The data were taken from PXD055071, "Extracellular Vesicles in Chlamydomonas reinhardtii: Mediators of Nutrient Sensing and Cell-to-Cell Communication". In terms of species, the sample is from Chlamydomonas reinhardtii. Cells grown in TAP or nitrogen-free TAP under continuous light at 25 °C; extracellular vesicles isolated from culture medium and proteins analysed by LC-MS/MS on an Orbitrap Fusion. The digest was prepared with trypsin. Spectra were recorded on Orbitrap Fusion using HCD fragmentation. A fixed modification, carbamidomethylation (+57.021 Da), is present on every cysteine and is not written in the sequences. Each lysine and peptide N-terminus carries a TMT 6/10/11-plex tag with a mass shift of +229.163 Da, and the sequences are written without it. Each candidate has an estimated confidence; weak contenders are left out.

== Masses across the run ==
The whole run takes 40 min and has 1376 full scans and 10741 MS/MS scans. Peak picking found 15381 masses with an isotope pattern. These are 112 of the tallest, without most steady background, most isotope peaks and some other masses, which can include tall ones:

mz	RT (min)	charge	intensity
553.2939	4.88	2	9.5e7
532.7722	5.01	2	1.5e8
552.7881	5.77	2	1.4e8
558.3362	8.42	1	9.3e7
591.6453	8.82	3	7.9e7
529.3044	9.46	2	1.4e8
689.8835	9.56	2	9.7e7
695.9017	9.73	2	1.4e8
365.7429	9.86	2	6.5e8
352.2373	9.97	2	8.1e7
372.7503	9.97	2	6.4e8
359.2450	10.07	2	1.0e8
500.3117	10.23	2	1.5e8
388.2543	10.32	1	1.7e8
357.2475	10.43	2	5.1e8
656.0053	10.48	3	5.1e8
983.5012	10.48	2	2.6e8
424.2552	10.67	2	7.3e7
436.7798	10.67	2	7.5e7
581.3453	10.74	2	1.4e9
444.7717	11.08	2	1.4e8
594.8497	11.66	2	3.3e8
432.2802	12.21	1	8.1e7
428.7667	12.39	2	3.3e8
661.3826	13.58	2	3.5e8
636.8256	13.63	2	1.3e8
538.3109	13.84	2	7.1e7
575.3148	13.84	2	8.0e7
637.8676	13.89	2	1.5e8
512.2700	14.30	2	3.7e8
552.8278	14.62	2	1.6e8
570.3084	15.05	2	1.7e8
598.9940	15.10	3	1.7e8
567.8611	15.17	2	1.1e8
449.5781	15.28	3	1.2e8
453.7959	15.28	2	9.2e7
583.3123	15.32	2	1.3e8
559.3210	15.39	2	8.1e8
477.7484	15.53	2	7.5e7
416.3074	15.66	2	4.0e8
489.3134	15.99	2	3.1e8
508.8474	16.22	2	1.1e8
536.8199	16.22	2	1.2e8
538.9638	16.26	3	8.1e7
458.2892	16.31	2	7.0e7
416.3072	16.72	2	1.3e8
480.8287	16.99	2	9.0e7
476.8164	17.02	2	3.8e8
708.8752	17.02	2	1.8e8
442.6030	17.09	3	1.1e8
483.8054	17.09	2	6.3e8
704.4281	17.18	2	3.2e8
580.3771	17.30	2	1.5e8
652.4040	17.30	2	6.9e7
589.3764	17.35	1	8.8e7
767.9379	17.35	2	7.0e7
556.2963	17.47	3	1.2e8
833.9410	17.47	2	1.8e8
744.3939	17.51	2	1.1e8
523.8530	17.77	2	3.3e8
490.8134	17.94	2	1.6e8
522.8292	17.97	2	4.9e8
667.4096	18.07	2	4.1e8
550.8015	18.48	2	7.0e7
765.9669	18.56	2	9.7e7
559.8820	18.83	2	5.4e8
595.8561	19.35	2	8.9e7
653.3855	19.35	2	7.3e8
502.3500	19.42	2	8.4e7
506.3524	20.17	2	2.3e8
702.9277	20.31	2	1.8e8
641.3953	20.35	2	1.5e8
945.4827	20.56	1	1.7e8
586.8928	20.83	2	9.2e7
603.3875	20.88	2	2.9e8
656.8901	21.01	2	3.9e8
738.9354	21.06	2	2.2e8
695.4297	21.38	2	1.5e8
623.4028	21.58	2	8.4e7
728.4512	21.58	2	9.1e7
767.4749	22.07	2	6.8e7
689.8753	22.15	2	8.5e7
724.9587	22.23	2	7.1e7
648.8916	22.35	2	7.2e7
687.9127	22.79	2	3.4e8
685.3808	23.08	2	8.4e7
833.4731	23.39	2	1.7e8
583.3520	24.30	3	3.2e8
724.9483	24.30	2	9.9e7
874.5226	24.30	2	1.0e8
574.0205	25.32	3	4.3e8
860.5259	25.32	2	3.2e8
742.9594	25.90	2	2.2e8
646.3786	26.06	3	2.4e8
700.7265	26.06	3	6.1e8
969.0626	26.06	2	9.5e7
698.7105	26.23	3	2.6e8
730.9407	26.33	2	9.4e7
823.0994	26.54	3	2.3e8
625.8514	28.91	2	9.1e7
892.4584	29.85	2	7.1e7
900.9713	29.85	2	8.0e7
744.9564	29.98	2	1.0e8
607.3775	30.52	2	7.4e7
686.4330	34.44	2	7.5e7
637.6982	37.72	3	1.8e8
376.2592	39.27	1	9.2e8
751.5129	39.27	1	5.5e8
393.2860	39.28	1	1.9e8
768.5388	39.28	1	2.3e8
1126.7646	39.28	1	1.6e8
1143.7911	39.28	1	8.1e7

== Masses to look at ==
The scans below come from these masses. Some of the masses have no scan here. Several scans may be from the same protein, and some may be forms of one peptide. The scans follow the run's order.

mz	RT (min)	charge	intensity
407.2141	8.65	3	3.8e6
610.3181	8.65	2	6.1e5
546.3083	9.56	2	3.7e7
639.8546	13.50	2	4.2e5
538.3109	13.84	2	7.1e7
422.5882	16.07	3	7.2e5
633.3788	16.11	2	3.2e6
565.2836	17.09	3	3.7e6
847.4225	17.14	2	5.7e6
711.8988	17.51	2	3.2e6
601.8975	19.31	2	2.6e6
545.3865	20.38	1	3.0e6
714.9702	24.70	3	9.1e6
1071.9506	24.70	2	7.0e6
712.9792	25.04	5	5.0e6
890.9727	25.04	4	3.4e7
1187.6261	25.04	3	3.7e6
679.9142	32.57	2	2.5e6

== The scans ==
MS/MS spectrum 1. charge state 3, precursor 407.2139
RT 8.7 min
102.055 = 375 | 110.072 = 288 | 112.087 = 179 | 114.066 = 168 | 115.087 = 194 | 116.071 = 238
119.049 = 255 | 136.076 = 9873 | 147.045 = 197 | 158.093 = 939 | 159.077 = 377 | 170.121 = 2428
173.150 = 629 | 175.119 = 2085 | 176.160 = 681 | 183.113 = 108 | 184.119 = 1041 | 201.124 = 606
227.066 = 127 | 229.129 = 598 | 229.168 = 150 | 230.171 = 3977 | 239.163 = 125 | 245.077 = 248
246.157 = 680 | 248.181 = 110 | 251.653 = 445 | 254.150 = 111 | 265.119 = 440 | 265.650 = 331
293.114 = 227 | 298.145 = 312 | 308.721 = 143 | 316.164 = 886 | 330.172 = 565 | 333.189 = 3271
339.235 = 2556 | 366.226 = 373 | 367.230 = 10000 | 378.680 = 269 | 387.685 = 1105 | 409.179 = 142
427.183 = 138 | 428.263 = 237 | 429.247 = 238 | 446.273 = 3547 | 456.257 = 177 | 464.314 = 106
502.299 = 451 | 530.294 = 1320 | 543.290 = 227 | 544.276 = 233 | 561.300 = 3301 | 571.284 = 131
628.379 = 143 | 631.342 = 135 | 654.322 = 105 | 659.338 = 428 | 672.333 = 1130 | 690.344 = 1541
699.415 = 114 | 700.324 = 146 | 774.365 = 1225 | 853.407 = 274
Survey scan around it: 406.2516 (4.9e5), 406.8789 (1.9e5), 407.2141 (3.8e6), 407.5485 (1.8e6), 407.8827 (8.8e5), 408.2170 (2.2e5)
Ions assigned: [(175.119, "y1 +R"), (246.157, "y2 +A"), (333.189, "y3 +S"), (446.273, "y4 +L"), (561.300, "y5 +D"), (690.344, "y6 +E"), (853.407, "y7 +Y"), (367.230, "b1 +H"), (184.119, "b1^2"), (530.294, "b2 +Y"), (265.650, "b2^2"), (659.338, "b3 +E"), (330.172, "b3^2"), (774.365, "b4 +D"), (387.685, "b4^2"), (158.093, "y1-NH3"), (229.129, "y2-NH3"), (316.164, "y3-NH3"), (428.263, "y4-H2O"), (429.247, "y4-NH3"), (543.290, "y5-H2O"), (544.276, "y5-NH3"), (672.333, "y6-H2O"), (378.680, "b4-H2O^2"), (339.235, "a1"), (502.299, "a2"), (631.342, "a3"), (159.077, "SA internal"), (183.113, "LS-H2O internal"), (201.124, "LS internal"), (227.066, "ED-H2O internal"), (245.077, "ED internal"), (265.119, "YE-CO internal"), (293.114, "YE internal"), (102.055, "imm(E)"), (110.072, "imm(H)"), (112.087, "imm(R-NH3)"), (136.076, "imm(Y)"), (230.171, "cleaved tag")]
Rank 1: HYEDLSAR
Confidence in the match: very strong, 99%

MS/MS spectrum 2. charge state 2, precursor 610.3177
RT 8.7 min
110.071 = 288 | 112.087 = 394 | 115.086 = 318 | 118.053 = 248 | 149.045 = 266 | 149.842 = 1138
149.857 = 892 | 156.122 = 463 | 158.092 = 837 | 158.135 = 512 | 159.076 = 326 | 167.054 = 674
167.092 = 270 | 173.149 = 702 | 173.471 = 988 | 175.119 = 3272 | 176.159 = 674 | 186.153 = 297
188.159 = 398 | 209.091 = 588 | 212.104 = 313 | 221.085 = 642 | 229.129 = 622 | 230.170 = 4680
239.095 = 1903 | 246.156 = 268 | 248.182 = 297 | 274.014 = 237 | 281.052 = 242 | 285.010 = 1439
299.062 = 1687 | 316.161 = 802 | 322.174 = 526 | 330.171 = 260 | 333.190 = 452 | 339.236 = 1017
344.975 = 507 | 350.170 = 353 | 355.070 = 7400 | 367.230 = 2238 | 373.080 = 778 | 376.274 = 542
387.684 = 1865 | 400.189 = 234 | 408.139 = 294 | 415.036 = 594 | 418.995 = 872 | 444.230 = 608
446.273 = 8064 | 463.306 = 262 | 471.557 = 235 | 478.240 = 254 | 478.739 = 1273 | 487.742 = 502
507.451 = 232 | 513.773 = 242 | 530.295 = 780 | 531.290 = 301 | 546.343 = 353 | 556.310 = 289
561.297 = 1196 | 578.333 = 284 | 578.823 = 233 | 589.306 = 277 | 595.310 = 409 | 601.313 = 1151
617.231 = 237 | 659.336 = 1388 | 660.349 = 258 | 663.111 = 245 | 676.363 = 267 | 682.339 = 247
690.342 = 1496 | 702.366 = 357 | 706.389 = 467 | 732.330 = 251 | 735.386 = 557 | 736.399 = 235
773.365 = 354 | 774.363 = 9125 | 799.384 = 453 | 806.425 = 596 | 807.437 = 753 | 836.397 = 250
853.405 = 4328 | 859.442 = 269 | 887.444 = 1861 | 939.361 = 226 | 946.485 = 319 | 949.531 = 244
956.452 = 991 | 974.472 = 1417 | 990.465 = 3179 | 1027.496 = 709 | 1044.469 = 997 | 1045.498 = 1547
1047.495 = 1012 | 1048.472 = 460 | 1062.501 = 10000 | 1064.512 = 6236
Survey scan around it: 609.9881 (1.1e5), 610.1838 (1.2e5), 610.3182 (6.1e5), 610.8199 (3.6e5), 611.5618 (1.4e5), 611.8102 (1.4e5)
Same neutral mass as scan 1, in a different charge state and at about the same time. Recurring here: that scan's b4^2, y1, y2, y3, y4, y5, y6 and y7.
Ions assigned: [(175.119, "y1 +R"), (246.156, "y2 +A"), (333.190, "y3 +S"), (446.273, "y4 +L"), (561.297, "y5 +D"), (690.342, "y6 +E"), (853.405, "y7 +Y"), (367.230, "b1 +H"), (530.295, "b2 +Y"), (659.336, "b3 +E"), (774.363, "b4 +D"), (387.684, "b4^2"), (887.444, "b5 +L"), (444.230, "b5^2"), (974.472, "b6 +S"), (487.742, "b6^2"), (158.092, "y1-NH3"), (229.129, "y2-NH3"), (316.161, "y3-NH3"), (478.739, "b6-H2O^2"), (1027.496, "b7-H2O"), (339.236, "a1"), (946.485, "a6"), (601.313, "precursor-H2O^2"), (159.076, "SA internal"), (408.139, "YED internal"), (110.071, "imm(H)"), (112.087, "imm(R-NH3)"), (230.170, "cleaved tag")]
Rank 1: HYEDLSAR
Confidence in the match: very strong, 99%

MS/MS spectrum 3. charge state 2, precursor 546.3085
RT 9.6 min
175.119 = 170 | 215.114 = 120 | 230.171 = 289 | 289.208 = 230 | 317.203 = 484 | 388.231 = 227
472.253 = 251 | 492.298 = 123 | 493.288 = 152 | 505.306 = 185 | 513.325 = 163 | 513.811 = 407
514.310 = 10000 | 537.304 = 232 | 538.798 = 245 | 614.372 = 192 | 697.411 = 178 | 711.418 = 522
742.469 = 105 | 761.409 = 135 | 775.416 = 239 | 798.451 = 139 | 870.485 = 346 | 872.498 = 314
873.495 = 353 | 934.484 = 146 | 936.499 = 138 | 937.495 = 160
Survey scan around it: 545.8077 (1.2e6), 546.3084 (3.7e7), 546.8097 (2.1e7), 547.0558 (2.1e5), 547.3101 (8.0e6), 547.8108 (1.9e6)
Ions assigned: [(175.119, "y1 +R"), (775.416, "y7"), (317.203, "b1 +S"), (513.325, "b3 +PV"), (614.372, "b4 +T"), (761.409, "b5 +M(ox)"), (215.114, "y2-NH3"), (711.418, "y7-CH4SO"), (697.411, "b5-CH4SO"), (289.208, "a1"), (514.310, "precursor-CH4SO^2"), (537.304, "precursor-H2O^2"), (230.171, "cleaved tag")]
Rank 1: SPVTM(ox)VGR
Confidence in the match: strong, 90%

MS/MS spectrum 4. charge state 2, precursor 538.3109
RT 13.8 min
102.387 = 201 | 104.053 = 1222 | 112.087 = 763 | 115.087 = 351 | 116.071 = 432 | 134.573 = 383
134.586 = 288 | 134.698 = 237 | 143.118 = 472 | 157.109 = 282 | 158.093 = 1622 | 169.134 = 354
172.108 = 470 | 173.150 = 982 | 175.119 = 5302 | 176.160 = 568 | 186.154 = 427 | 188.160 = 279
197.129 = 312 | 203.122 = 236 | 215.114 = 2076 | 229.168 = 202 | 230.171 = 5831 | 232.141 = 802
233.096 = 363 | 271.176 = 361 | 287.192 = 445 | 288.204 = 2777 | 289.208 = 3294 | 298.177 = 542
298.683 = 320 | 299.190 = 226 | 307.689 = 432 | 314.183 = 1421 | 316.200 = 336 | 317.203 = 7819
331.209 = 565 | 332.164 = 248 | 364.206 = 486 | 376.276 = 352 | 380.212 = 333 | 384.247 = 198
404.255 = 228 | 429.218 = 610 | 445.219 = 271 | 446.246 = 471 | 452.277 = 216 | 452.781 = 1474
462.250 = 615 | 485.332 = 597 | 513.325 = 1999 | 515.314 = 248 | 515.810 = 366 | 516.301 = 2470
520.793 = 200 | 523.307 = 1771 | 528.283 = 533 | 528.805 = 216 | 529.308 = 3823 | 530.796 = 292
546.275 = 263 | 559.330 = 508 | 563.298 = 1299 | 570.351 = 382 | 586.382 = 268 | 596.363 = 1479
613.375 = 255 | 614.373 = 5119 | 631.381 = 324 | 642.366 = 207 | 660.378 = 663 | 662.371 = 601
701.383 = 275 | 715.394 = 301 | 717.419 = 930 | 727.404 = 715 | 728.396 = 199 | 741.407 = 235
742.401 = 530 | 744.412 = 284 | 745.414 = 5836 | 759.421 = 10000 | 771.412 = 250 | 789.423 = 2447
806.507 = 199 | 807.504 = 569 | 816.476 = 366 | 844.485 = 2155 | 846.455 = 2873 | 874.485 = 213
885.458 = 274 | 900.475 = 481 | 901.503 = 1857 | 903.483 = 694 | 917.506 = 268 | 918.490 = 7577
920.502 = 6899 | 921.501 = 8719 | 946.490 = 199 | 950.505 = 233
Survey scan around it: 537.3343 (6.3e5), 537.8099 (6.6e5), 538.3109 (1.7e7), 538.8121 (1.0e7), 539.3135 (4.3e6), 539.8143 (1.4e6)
Compared with scan 3, the neutral mass is about 16.00 Da lighter. The peaks in common include scan 3's b1, b3, b4 and y1. Shifted by that mass: scan 3's b5 to 745.414, y7 to 759.421.
Ions assigned: [(175.119, "y1 +R"), (232.141, "y2 +G"), (331.209, "y3 +V"), (462.250, "y4 +M"), (563.298, "y5 +T"), (662.371, "y6 +V"), (759.421, "y7 +P"), (380.212, "y7^2"), (317.203, "b1 +S"), (513.325, "b3 +PV"), (614.373, "b4 +T"), (745.414, "b5 +M"), (844.485, "b6 +V"), (901.503, "b7 +G"), (157.109, "y1-H2O"), (158.093, "y1-NH3"), (215.114, "y2-NH3"), (314.183, "y3-NH3"), (546.275, "y5-NH3"), (741.407, "y7-H2O"), (742.401, "y7-NH3"), (596.363, "b4-H2O"), (727.404, "b5-H2O"), (289.208, "a1"), (485.332, "a3"), (586.382, "a4"), (717.419, "a5"), (529.308, "precursor-H2O^2"), (169.134, "PV-CO internal"), (197.129, "PV internal"), (233.096, "TM internal"), (298.177, "PVT internal"), (332.164, "VTM internal"), (429.218, "PVTM internal"), (528.283, "PVTMV internal"), (104.053, "imm(M)"), (112.087, "imm(R-NH3)"), (230.171, "cleaved tag")]
Rank 1: SPVTMVGR
Confidence in the match: very strong, 99%

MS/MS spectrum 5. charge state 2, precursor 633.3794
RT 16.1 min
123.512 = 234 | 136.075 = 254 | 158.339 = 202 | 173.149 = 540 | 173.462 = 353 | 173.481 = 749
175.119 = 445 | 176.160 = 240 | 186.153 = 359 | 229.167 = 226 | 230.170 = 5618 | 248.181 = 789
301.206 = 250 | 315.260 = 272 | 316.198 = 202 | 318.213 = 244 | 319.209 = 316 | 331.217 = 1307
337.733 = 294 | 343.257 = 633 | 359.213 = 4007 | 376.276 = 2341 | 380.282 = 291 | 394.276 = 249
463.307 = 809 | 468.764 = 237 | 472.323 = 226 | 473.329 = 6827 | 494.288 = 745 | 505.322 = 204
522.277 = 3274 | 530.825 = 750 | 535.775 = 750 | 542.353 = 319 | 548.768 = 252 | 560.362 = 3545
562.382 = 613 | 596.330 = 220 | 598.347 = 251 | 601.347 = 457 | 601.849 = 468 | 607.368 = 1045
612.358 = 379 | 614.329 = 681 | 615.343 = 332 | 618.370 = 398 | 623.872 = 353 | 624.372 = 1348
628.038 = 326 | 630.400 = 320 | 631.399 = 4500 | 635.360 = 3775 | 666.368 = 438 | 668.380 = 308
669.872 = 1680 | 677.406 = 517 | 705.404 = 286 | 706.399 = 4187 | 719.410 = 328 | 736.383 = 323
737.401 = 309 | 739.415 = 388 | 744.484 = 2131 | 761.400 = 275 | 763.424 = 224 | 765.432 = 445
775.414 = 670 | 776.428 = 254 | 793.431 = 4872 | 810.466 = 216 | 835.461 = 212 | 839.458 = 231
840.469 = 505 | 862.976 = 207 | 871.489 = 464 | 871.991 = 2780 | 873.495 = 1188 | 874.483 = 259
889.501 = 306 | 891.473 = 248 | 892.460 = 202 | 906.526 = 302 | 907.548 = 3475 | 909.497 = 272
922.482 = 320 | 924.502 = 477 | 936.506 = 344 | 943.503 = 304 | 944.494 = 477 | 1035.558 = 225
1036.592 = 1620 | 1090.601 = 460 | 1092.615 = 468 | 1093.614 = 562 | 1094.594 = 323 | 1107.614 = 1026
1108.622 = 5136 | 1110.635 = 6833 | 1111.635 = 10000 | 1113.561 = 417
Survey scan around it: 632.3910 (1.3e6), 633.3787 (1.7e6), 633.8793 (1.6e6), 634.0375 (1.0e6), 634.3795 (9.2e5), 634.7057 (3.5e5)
Ions assigned: [(376.276, "y1 +K"), (473.329, "y2 +P"), (560.362, "y3 +S"), (631.399, "y4 +A"), (744.484, "y5 +L"), (907.548, "y6 +Y"), (359.213, "b1 +E"), (522.277, "b2 +Y"), (635.360, "b3 +L"), (706.399, "b4 +A"), (793.431, "b5 +S"), (542.353, "y3-H2O"), (775.414, "b5-H2O"), (331.217, "a1"), (494.288, "a2"), (607.368, "a3"), (765.432, "a5"), (624.372, "precursor-H2O^2"), (136.075, "imm(Y)"), (230.170, "cleaved tag")]
Rank 1: EYLASPK
Confidence in the match: very strong, 99%

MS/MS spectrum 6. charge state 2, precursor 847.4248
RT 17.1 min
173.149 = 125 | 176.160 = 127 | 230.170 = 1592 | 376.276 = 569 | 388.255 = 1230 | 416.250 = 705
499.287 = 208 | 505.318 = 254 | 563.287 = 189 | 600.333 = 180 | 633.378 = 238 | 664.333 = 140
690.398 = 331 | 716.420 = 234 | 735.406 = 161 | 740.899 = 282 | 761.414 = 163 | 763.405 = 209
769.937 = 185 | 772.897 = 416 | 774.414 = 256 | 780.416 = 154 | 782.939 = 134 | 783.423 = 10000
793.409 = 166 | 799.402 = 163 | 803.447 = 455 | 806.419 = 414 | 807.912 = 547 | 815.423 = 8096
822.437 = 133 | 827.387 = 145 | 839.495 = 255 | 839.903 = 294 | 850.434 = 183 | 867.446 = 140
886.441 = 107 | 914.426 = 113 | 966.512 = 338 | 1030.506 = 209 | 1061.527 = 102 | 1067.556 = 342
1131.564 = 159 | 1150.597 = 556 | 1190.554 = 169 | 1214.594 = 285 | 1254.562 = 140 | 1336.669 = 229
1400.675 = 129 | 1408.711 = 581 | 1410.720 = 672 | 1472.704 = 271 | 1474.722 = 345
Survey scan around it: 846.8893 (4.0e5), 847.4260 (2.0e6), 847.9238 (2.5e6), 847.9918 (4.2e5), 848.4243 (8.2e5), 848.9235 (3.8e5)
Ions assigned: [(376.276, "y1 +K"), (505.318, "y2 +E"), (633.378, "y3 +Q"), (780.416, "y4 +M(ox)"), (867.446, "y5 +S"), (1030.506, "y6 +Y"), (1131.564, "y7 +T"), (416.250, "b1 +W"), (563.287, "b2 +M(ox)"), (664.333, "b3 +T"), (827.387, "b4 +Y"), (914.426, "b5 +S"), (803.447, "y5-CH4SO"), (966.512, "y6-CH4SO"), (1067.556, "y7-CH4SO"), (1214.594, "y8-CH4SO"), (499.287, "b2-CH4SO"), (600.333, "b3-CH4SO"), (850.434, "b5-CH4SO"), (1254.562, "b8-CH4SO"), (388.255, "a1"), (799.402, "a4"), (815.423, "precursor-CH4SO^2"), (230.170, "cleaved tag")]
Rank 1: WM(ox)TYSM(ox)QEK
Confidence in the match: strong, 90%

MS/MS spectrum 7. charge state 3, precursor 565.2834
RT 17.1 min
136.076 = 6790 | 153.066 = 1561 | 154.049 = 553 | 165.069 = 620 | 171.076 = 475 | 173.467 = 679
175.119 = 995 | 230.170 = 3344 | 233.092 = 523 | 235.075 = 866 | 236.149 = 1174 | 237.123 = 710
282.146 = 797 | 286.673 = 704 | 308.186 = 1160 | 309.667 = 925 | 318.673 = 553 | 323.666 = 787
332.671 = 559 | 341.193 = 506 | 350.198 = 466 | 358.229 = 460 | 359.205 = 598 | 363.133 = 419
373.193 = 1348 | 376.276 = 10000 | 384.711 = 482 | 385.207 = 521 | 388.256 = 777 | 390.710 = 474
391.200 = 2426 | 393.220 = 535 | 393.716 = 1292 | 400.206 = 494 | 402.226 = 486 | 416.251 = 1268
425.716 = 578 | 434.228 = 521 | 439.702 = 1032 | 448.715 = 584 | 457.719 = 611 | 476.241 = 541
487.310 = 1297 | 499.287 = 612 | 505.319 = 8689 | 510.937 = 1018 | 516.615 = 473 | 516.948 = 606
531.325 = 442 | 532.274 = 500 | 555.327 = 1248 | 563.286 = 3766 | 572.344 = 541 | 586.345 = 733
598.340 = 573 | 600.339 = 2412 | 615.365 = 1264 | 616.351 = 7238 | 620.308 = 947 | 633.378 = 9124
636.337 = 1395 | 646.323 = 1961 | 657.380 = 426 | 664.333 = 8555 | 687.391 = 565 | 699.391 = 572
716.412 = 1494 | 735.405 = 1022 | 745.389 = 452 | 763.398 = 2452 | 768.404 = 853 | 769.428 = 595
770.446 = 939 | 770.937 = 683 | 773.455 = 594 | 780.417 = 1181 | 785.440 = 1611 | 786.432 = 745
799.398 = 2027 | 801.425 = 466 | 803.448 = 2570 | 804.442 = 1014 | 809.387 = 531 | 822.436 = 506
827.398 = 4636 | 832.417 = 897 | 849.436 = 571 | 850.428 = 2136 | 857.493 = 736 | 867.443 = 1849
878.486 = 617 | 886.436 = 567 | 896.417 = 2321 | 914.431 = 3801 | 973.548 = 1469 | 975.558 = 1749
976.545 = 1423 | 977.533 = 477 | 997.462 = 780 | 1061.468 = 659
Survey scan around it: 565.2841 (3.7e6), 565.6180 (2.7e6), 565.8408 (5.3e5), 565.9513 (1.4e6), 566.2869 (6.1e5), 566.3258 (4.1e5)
Same neutral mass as scan 6, at another charge and at about the same time. Recurring here: that scan's b3, b4, b5, y1, y2, y3, y4 and y5.
Ions assigned: [(376.276, "y1 +K"), (505.319, "y2 +E"), (633.378, "y3 +Q"), (780.417, "y4 +M(ox)"), (390.710, "y4^2"), (867.443, "y5 +S"), (434.228, "y5^2"), (416.251, "b1 +W"), (563.286, "b2 +M(ox)"), (664.333, "b3 +T"), (827.398, "b4 +Y"), (914.431, "b5 +S"), (1061.468, "b6 +M(ox)"), (487.310, "y2-H2O"), (615.365, "y3-H2O"), (616.351, "y3-NH3"), (308.186, "y3-H2O^2"), (716.412, "y4-CH4SO"), (803.448, "y5-CH4SO"), (849.436, "y5-H2O"), (850.428, "y5-NH3"), (402.226, "y5-CH4SO^2"), (425.716, "y5-NH3^2"), (499.287, "b2-CH4SO"), (600.339, "b3-CH4SO"), (646.323, "b3-H2O"), (763.398, "b4-CH4SO"), (809.387, "b4-H2O"), (896.417, "b5-H2O"), (997.462, "b6-CH4SO"), (388.256, "a1"), (636.337, "a3"), (799.398, "a4"), (886.436, "a5"), (235.075, "SM(ox) internal"), (363.133, "SM(ox)Q internal"), (136.076, "imm(Y)"), (230.170, "cleaved tag")]
Rank 1: WM(ox)TYSM(ox)QEK
Confidence in the match: very strong, 99%

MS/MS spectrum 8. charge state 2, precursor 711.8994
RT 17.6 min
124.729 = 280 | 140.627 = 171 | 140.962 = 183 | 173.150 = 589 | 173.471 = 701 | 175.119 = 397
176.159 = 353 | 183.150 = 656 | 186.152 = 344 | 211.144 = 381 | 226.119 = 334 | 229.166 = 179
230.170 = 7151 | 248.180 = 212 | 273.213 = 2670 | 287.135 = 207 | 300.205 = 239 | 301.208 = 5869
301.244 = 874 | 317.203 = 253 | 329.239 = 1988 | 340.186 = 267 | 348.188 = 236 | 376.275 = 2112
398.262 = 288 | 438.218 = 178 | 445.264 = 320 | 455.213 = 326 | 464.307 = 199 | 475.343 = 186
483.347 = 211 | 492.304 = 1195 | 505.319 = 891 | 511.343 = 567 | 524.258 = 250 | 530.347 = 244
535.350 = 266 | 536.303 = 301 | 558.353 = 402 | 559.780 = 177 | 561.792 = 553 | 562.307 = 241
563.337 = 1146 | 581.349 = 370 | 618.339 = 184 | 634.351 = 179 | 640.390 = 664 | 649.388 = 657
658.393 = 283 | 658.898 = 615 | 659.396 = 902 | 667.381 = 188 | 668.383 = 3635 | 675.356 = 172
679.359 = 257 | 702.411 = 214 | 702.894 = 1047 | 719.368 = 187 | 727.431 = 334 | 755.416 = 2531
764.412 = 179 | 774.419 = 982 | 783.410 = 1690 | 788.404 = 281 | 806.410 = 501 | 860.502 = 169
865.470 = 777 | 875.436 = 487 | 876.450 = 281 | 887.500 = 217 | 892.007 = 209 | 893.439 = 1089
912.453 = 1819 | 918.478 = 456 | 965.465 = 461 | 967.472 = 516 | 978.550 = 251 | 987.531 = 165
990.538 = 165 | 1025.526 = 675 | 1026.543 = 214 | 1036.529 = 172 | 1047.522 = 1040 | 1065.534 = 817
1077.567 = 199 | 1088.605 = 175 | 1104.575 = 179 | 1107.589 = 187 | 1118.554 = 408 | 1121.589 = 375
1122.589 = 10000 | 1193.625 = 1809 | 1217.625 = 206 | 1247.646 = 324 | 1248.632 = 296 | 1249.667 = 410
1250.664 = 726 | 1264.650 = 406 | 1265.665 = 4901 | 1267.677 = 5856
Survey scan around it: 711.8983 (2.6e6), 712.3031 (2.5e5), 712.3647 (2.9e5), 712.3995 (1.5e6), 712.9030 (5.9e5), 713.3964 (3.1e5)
Ions assigned: [(376.275, "y1 +K"), (505.319, "y2 +E"), (668.383, "y3 +Y"), (783.410, "y4 +D"), (912.453, "y5 +E"), (1122.589, "y7 +PI"), (301.208, "b1 +A"), (398.262, "b2 +P"), (511.343, "b3 +I"), (640.390, "b4 +E"), (755.416, "b5 +D"), (918.478, "b6 +Y"), (1047.522, "b7 +E"), (1104.575, "y7-H2O"), (273.213, "a1"), (483.347, "a3"), (702.894, "precursor-H2O^2"), (183.150, "PI-CO internal"), (211.144, "PI internal"), (340.186, "PIE internal"), (455.213, "PIED internal"), (230.170, "cleaved tag")]
Rank 1: APIEDYEK
Confidence in the match: very strong, 99%

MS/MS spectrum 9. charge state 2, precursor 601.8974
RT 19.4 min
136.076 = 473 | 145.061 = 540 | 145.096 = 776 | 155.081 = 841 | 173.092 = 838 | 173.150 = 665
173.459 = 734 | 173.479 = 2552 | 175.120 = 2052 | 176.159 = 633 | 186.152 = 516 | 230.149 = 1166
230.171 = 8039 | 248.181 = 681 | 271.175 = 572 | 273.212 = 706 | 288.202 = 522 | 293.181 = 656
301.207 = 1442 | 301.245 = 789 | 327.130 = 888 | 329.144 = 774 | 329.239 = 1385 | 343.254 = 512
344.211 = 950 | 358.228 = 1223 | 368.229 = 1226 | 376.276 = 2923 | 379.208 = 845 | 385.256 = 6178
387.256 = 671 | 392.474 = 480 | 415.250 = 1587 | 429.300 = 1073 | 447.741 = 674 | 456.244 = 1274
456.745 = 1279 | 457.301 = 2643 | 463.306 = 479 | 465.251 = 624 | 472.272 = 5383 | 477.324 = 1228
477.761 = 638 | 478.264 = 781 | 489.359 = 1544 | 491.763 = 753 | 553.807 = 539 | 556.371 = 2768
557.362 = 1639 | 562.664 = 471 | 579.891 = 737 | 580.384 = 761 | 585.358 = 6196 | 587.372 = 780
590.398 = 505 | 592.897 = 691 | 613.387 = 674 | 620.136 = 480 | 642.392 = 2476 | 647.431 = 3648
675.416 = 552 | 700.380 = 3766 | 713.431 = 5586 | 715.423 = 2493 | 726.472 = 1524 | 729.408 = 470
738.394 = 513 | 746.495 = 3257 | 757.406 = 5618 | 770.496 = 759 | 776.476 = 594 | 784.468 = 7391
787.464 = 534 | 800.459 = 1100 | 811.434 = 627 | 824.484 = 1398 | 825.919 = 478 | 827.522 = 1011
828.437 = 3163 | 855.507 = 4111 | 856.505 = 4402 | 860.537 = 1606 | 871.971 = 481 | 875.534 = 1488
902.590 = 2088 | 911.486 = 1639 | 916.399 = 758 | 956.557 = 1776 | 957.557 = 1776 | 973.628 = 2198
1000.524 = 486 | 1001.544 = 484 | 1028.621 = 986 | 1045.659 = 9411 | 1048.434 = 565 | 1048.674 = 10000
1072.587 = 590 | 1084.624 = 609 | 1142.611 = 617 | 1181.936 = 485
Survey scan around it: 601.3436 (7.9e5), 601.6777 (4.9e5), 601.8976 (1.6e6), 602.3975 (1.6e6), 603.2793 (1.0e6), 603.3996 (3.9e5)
Ions assigned: [(376.276, "y1 +K"), (477.324, "y2 +T"), (647.431, "y4 +GL"), (746.495, "y5 +V"), (902.590, "y7 +GV"), (301.207, "b1 +A"), (358.228, "b2 +G"), (457.301, "b3 +V"), (556.371, "b4 +V"), (613.387, "b5 +G"), (726.472, "b6 +L"), (827.522, "b7 +T"), (273.212, "a1"), (429.300, "a3"), (592.897, "precursor-H2O^2"), (230.171, "cleaved tag")]
Rank 1: AGVVGLTK
Confidence in the match: very strong, 99%

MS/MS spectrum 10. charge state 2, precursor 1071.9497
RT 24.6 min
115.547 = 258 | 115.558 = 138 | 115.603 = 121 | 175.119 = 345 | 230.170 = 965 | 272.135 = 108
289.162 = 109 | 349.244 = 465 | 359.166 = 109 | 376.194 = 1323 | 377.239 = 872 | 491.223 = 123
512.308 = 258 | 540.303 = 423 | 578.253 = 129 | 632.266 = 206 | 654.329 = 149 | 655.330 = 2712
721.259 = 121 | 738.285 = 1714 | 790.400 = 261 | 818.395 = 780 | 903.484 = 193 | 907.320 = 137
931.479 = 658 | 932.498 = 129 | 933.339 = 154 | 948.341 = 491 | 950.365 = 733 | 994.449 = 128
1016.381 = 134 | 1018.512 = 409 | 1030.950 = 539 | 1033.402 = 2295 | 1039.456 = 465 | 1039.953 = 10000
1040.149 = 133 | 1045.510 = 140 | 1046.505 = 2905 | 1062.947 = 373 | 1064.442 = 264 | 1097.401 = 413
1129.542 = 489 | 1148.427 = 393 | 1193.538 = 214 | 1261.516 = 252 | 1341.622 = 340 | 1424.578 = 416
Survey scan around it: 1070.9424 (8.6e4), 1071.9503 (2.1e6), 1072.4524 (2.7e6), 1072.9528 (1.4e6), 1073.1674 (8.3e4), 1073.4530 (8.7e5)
Ions assigned: [(175.119, "y1 +R"), (289.162, "y2 +N"), (376.194, "y3 +S"), (491.223, "y4 +D"), (578.253, "y5 +S"), (738.285, "y6 +C"), (950.365, "y8 +PD"), (1097.401, "y9 +M(ox)"), (377.239, "b1 +F"), (540.303, "b2 +Y"), (655.330, "b3 +D"), (818.395, "b4 +Y"), (931.479, "b5 +L"), (1046.505, "b6 +D"), (1193.538, "b7 +M(ox)"), (272.135, "y2-NH3"), (359.166, "y3-NH3"), (721.259, "y6-NH3"), (933.339, "y8-NH3"), (1033.402, "y9-CH4SO"), (1148.427, "y10-CH4SO"), (1261.516, "y11-CH4SO"), (1424.578, "y12-CH4SO"), (1129.542, "b7-CH4SO"), (1341.622, "b9-CH4SO"), (349.244, "a1"), (512.308, "a2"), (790.400, "a4"), (903.484, "a5"), (1018.512, "a6"), (1039.953, "precursor-CH4SO^2"), (1062.947, "precursor-H2O^2"), (230.170, "cleaved tag")]
Rank 1: FYDYLDM(ox)PDCSDSNR
Confidence in the match: very strong, 99%

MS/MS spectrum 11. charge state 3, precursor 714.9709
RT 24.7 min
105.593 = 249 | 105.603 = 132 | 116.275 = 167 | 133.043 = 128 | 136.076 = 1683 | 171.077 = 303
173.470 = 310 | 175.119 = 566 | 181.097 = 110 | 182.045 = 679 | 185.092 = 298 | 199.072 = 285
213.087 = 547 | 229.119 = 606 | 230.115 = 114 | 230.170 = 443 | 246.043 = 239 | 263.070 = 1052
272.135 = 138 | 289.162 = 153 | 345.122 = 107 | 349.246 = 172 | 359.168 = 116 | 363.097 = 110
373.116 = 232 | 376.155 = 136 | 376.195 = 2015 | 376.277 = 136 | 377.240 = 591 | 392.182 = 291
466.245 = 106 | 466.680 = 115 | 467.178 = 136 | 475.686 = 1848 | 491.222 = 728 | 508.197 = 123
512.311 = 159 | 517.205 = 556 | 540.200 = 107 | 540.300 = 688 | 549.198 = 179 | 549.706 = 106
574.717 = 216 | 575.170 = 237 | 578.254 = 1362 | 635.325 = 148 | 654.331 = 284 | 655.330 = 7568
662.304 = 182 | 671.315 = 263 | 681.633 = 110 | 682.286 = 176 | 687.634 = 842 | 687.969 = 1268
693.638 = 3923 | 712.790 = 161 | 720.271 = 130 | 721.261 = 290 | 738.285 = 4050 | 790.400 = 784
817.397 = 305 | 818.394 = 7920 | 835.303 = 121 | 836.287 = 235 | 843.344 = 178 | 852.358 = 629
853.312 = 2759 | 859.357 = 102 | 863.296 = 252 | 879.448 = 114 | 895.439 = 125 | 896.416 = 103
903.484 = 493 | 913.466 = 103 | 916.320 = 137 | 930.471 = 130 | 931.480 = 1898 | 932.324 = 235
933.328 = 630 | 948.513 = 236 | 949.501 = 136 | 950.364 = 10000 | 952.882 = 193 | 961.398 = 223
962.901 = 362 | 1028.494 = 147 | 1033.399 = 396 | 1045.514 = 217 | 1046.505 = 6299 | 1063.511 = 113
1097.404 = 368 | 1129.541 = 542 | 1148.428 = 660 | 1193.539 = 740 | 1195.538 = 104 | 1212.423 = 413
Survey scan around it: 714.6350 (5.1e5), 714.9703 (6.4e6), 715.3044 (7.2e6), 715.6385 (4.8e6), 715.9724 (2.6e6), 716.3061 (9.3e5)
Same neutral mass as scan 10, at another charge and at about the same time. The peaks in common include scan 10's y1, y2, y3, y4, y5, y6, y8 and y9.
Ions assigned: [(175.119, "y1 +R"), (289.162, "y2 +N"), (376.195, "y3 +S"), (491.222, "y4 +D"), (578.254, "y5 +S"), (738.285, "y6 +C"), (853.312, "y7 +D"), (950.364, "y8 +P"), (475.686, "y8^2"), (1097.404, "y9 +M(ox)"), (1212.423, "y10 +D"), (377.240, "b1 +F"), (540.300, "b2 +Y"), (655.330, "b3 +D"), (818.394, "b4 +Y"), (931.480, "b5 +L"), (1046.505, "b6 +D"), (1193.539, "b7 +M(ox)"), (272.135, "y2-NH3"), (359.168, "y3-NH3"), (720.271, "y6-H2O"), (721.261, "y6-NH3"), (835.303, "y7-H2O"), (836.287, "y7-NH3"), (466.680, "y8-H2O^2"), (1033.399, "y9-CH4SO"), (540.200, "y9-H2O^2"), (1148.428, "y10-CH4SO"), (913.466, "b5-H2O"), (1028.494, "b6-H2O"), (1129.541, "b7-CH4SO"), (349.246, "a1"), (512.311, "a2"), (790.400, "a4"), (903.484, "a5"), (693.638, "precursor-CH4SO^3"), (185.092, "PD-CO internal"), (213.087, "PD internal"), (229.119, "LD internal"), (263.070, "DM(ox) internal"), (363.097, "DCS internal"), (373.116, "PDC internal"), (376.155, "LDM(ox) internal"), (392.182, "DYL internal"), (133.043, "imm(C(cam))"), (136.076, "imm(Y)"), (230.170, "cleaved tag"), (467.178, "y8-H2O^2 13C")]
Rank 1: FYDYLDM(ox)PDCSDSNR
Confidence in the match: very strong, 99%

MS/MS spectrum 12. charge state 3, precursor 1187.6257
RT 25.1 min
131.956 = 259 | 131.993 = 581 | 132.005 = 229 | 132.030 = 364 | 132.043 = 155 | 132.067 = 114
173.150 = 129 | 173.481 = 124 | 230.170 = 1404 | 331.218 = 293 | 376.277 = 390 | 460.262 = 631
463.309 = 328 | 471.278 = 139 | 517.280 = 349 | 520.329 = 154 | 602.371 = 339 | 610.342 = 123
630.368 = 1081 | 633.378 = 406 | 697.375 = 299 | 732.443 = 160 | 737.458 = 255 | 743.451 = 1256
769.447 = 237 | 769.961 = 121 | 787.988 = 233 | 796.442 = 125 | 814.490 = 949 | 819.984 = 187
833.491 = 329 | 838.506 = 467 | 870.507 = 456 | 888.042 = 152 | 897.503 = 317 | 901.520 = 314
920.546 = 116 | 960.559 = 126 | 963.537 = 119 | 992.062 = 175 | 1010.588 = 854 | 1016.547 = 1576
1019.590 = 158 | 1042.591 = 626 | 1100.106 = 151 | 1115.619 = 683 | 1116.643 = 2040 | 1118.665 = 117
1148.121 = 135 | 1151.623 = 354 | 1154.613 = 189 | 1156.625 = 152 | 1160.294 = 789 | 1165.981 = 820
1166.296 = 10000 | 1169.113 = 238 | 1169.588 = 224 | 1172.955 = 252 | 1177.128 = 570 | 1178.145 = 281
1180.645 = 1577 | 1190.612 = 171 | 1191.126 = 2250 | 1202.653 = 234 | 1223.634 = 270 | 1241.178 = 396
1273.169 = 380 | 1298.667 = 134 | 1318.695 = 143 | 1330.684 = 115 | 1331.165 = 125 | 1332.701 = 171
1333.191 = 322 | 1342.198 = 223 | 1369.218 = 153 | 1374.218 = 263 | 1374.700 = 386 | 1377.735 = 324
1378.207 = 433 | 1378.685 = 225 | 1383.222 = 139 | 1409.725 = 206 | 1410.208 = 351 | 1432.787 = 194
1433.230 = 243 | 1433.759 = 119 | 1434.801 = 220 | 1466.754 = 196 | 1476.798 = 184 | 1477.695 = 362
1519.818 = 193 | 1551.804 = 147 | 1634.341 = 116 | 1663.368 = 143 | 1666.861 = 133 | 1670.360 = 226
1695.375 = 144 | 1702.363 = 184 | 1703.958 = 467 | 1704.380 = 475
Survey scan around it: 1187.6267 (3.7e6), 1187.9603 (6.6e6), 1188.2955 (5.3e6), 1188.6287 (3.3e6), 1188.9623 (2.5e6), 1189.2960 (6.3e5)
Ions assigned: [(376.277, "y1 +K"), (463.309, "y2 +S"), (610.342, "y3 +M(ox)"), (697.375, "y4 +S"), (796.442, "y5 +V"), (897.503, "y6 +T"), (1180.645, "y9 +PSV"), (769.447, "y10^2 +K"), (819.984, "y11^2 +T"), (870.507, "y12^2 +T"), (992.062, "y15^2 +GSV"), (1042.591, "y16^2 +T"), (1100.106, "y17^2 +D"), (1223.634, "y19^2 +SC"), (1273.169, "y20^2 +V"), (1330.684, "y21^2 +D"), (1374.218, "y22^2 +S"), (1409.725, "y23^2 +A"), (331.218, "b1 +T"), (460.262, "b2 +E"), (517.280, "b3 +G"), (630.368, "b4 +L"), (743.451, "b5 +L"), (814.490, "b6 +A"), (901.520, "b7 +S"), (1016.547, "b8 +D"), (1115.619, "b9 +V"), (1202.653, "b10 +S"), (1477.695, "b12 +CD"), (1191.126, "b19^2"), (1332.701, "b22^2 +PSV"), (1383.222, "b23^2 +T"), (633.378, "y4-CH4SO"), (732.443, "y5-CH4SO"), (833.491, "y6-CH4SO"), (1019.590, "y8-CH4SO"), (1116.643, "y9-CH4SO"), (737.458, "y10-CH4SO^2"), (787.988, "y11-CH4SO^2"), (838.506, "y12-CH4SO^2"), (1010.588, "y16-CH4SO^2"), (1241.178, "y20-CH4SO^2"), (1342.198, "y22-CH4SO^2"), (1374.700, "b23-NH3^2"), (602.371, "a4"), (1166.296, "precursor-CH4SO^3"), (230.170, "cleaved tag"), (1333.191, "b22^2 13C")]
Rank 1: TEGLLASDVSCDTGSVTTKPSVTVSM(ox)SK
Confidence in the match: very strong, 99%

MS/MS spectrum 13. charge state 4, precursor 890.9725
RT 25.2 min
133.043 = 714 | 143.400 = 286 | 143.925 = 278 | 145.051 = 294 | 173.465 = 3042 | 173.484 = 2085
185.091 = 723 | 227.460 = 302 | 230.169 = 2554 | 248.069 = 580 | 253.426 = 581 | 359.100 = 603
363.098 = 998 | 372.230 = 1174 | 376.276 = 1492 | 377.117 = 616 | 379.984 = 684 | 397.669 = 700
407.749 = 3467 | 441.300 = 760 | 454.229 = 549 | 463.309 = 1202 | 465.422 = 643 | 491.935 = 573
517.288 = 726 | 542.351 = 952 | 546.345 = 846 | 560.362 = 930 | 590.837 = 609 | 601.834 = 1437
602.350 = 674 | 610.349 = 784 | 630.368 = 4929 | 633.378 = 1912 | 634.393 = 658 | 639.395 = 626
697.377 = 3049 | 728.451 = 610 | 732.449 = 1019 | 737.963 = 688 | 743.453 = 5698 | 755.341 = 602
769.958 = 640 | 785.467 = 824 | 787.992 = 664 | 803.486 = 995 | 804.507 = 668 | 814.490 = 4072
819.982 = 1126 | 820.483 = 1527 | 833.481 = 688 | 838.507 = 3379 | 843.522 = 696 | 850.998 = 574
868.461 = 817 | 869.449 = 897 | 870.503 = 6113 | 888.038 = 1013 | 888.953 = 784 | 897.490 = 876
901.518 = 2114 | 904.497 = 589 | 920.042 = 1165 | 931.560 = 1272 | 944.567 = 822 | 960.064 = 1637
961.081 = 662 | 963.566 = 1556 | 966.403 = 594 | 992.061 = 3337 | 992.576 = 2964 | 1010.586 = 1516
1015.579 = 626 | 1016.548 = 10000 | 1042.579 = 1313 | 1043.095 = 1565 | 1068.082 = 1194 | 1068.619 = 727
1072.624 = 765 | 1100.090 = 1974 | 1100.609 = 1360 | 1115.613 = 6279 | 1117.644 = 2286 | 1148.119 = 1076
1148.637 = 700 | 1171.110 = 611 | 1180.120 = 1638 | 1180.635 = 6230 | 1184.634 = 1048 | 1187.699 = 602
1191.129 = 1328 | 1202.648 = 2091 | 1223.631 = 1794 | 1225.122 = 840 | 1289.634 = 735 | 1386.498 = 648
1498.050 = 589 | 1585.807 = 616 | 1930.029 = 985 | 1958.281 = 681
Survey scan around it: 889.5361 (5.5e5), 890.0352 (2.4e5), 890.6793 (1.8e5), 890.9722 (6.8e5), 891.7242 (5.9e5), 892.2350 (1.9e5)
Same neutral mass as scan 12, at another charge and at about the same time. Shared peaks include that scan's y6, y9, y11^2, y12^2, y15^2, y16^2, y17^2 and y19^2.
Ions assigned: [(376.276, "y1 +K"), (463.309, "y2 +S"), (610.349, "y3 +M(ox)"), (697.377, "y4 +S"), (897.490, "y6 +TV"), (1180.635, "y9 +PSV"), (590.837, "y9^2"), (819.982, "y11^2 +TK"), (870.503, "y12^2 +T"), (920.042, "y13^2 +V"), (963.566, "y14^2 +S"), (992.061, "y15^2 +G"), (1042.579, "y16^2 +T"), (1100.090, "y17^2 +D"), (1180.120, "y18^2 +C"), (1223.631, "y19^2 +S"), (517.288, "b3 +TEG"), (630.368, "b4 +L"), (743.453, "b5 +L"), (814.490, "b6 +A"), (901.518, "b7 +S"), (1016.548, "b8 +D"), (1115.613, "b9 +V"), (1202.648, "b10 +S"), (1191.129, "b19^2"), (546.345, "y3-CH4SO"), (633.378, "y4-CH4SO"), (732.449, "y5-CH4SO"), (838.507, "y12-CH4SO^2"), (888.038, "y13-CH4SO^2"), (931.560, "y14-CH4SO^2"), (960.064, "y15-CH4SO^2"), (1010.586, "y16-CH4SO^2"), (1148.119, "y18-CH4SO^2"), (1171.110, "y18-H2O^2"), (1184.634, "b10-H2O"), (185.091, "PS internal"), (248.069, "SC internal"), (363.098, "SCD internal"), (542.351, "KPS internal"), (560.362, "TTK internal"), (133.043, "imm(C(cam))"), (230.169, "cleaved tag"), (820.483, "y11^2 13C")]
Rank 1: TEGLLASDVSCDTGSVTTKPSVTVSM(ox)SK
Confidence in the match: very strong, 99%

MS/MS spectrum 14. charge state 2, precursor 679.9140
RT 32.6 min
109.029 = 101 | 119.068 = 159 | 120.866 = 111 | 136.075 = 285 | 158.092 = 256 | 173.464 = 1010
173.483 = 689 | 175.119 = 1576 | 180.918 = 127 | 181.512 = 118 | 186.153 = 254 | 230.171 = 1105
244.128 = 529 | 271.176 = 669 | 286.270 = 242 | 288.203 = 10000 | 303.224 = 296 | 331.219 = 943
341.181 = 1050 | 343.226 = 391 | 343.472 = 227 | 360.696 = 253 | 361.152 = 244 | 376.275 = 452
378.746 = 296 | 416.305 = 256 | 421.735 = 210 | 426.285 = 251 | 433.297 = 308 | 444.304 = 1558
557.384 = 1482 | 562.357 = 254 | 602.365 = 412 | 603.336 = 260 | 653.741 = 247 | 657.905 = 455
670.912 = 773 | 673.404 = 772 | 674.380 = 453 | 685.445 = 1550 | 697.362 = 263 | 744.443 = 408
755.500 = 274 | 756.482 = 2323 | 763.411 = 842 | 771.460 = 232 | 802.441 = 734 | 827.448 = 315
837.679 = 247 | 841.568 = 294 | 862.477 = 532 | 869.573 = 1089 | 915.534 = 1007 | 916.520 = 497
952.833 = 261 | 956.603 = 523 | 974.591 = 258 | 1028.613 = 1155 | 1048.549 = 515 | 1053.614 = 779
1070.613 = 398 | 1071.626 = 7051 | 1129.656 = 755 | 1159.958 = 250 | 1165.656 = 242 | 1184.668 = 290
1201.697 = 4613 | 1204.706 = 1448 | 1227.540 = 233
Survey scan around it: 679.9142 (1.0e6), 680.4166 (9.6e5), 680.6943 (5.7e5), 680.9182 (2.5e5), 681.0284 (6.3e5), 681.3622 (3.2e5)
Ions assigned: [(175.119, "y1 +R"), (288.203, "y2 +L"), (603.336, "y5 +ISD"), (674.380, "y6 +A"), (802.441, "y7 +Q"), (915.534, "y8 +I"), (1028.613, "y9 +I"), (331.219, "b1 +T"), (444.304, "b2 +I"), (557.384, "b3 +I"), (685.445, "b4 +Q"), (756.482, "b5 +A"), (869.573, "b6 +I"), (956.603, "b7 +S"), (1071.626, "b8 +D"), (158.092, "y1-NH3"), (271.176, "y2-NH3"), (426.285, "b2-H2O"), (1053.614, "b8-H2O"), (303.224, "a1"), (416.305, "a2"), (841.568, "a6"), (670.912, "precursor-H2O^2"), (230.171, "cleaved tag")]
Rank 1: TIIQAISDLR
Confidence in the match: very strong, 99%

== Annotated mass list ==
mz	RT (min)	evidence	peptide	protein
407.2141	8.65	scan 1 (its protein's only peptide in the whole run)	HYEDLSAR	Nucleoside diphosphate kinase (A8J9H8) (rests on one peptide)
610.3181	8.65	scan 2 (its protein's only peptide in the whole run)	HYEDLSAR	Nucleoside diphosphate kinase (A8J9H8) (rests on one peptide)
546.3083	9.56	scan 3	SPVTM(ox)VGR	Uncharacterized protein (A0A2K3DJ22)
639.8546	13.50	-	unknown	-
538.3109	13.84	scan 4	SPVTMVGR	Uncharacterized protein (A0A2K3DJ22)
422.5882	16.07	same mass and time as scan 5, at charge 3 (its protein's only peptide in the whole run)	EYLASPK	glutathione transferase (A0A2K3CRU8) (rests on one peptide)
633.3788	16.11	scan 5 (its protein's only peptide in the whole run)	EYLASPK	glutathione transferase (A0A2K3CRU8) (rests on one peptide)
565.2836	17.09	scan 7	WM(ox)TYSM(ox)QEK	Uncharacterized protein (A0A2K3DJ22)
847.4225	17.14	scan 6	WM(ox)TYSM(ox)QEK	Uncharacterized protein (A0A2K3DJ22)
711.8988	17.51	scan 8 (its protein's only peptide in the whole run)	APIEDYEK	Uncharacterized protein (A0A2K3D506) (rests on one peptide)
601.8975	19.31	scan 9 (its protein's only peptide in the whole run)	AGVVGLTK	Uncharacterized protein (A8JBX4) (rests on one peptide)
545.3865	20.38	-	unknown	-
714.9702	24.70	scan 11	FYDYLDM(ox)PDCSDSNR	Uncharacterized protein (A0A2K3DJ22)
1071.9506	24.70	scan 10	FYDYLDM(ox)PDCSDSNR	Uncharacterized protein (A0A2K3DJ22)
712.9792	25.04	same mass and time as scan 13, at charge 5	TEGLLASDVSCDTGSVTTKPSVTVSM(ox)SK	Uncharacterized protein (A0A2K3DJ22)
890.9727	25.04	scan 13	TEGLLASDVSCDTGSVTTKPSVTVSM(ox)SK	Uncharacterized protein (A0A2K3DJ22)
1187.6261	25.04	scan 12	TEGLLASDVSCDTGSVTTKPSVTVSM(ox)SK	Uncharacterized protein (A0A2K3DJ22)
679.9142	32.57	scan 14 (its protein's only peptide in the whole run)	TIIQAISDLR	Desiccation-related protein PCC13-62 (A8HQR8) (rests on one peptide)

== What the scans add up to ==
- Scans 3, 4, 6, 7, 10, 11, 12 and 13: 4 peptides of Uncharacterized protein (CHLRE_07g321400v5, A0A2K3DJ22). These scans cover residues 1621-1635, 1718-1745, 1865-1872 and 1889-1897 of its 1914 residues.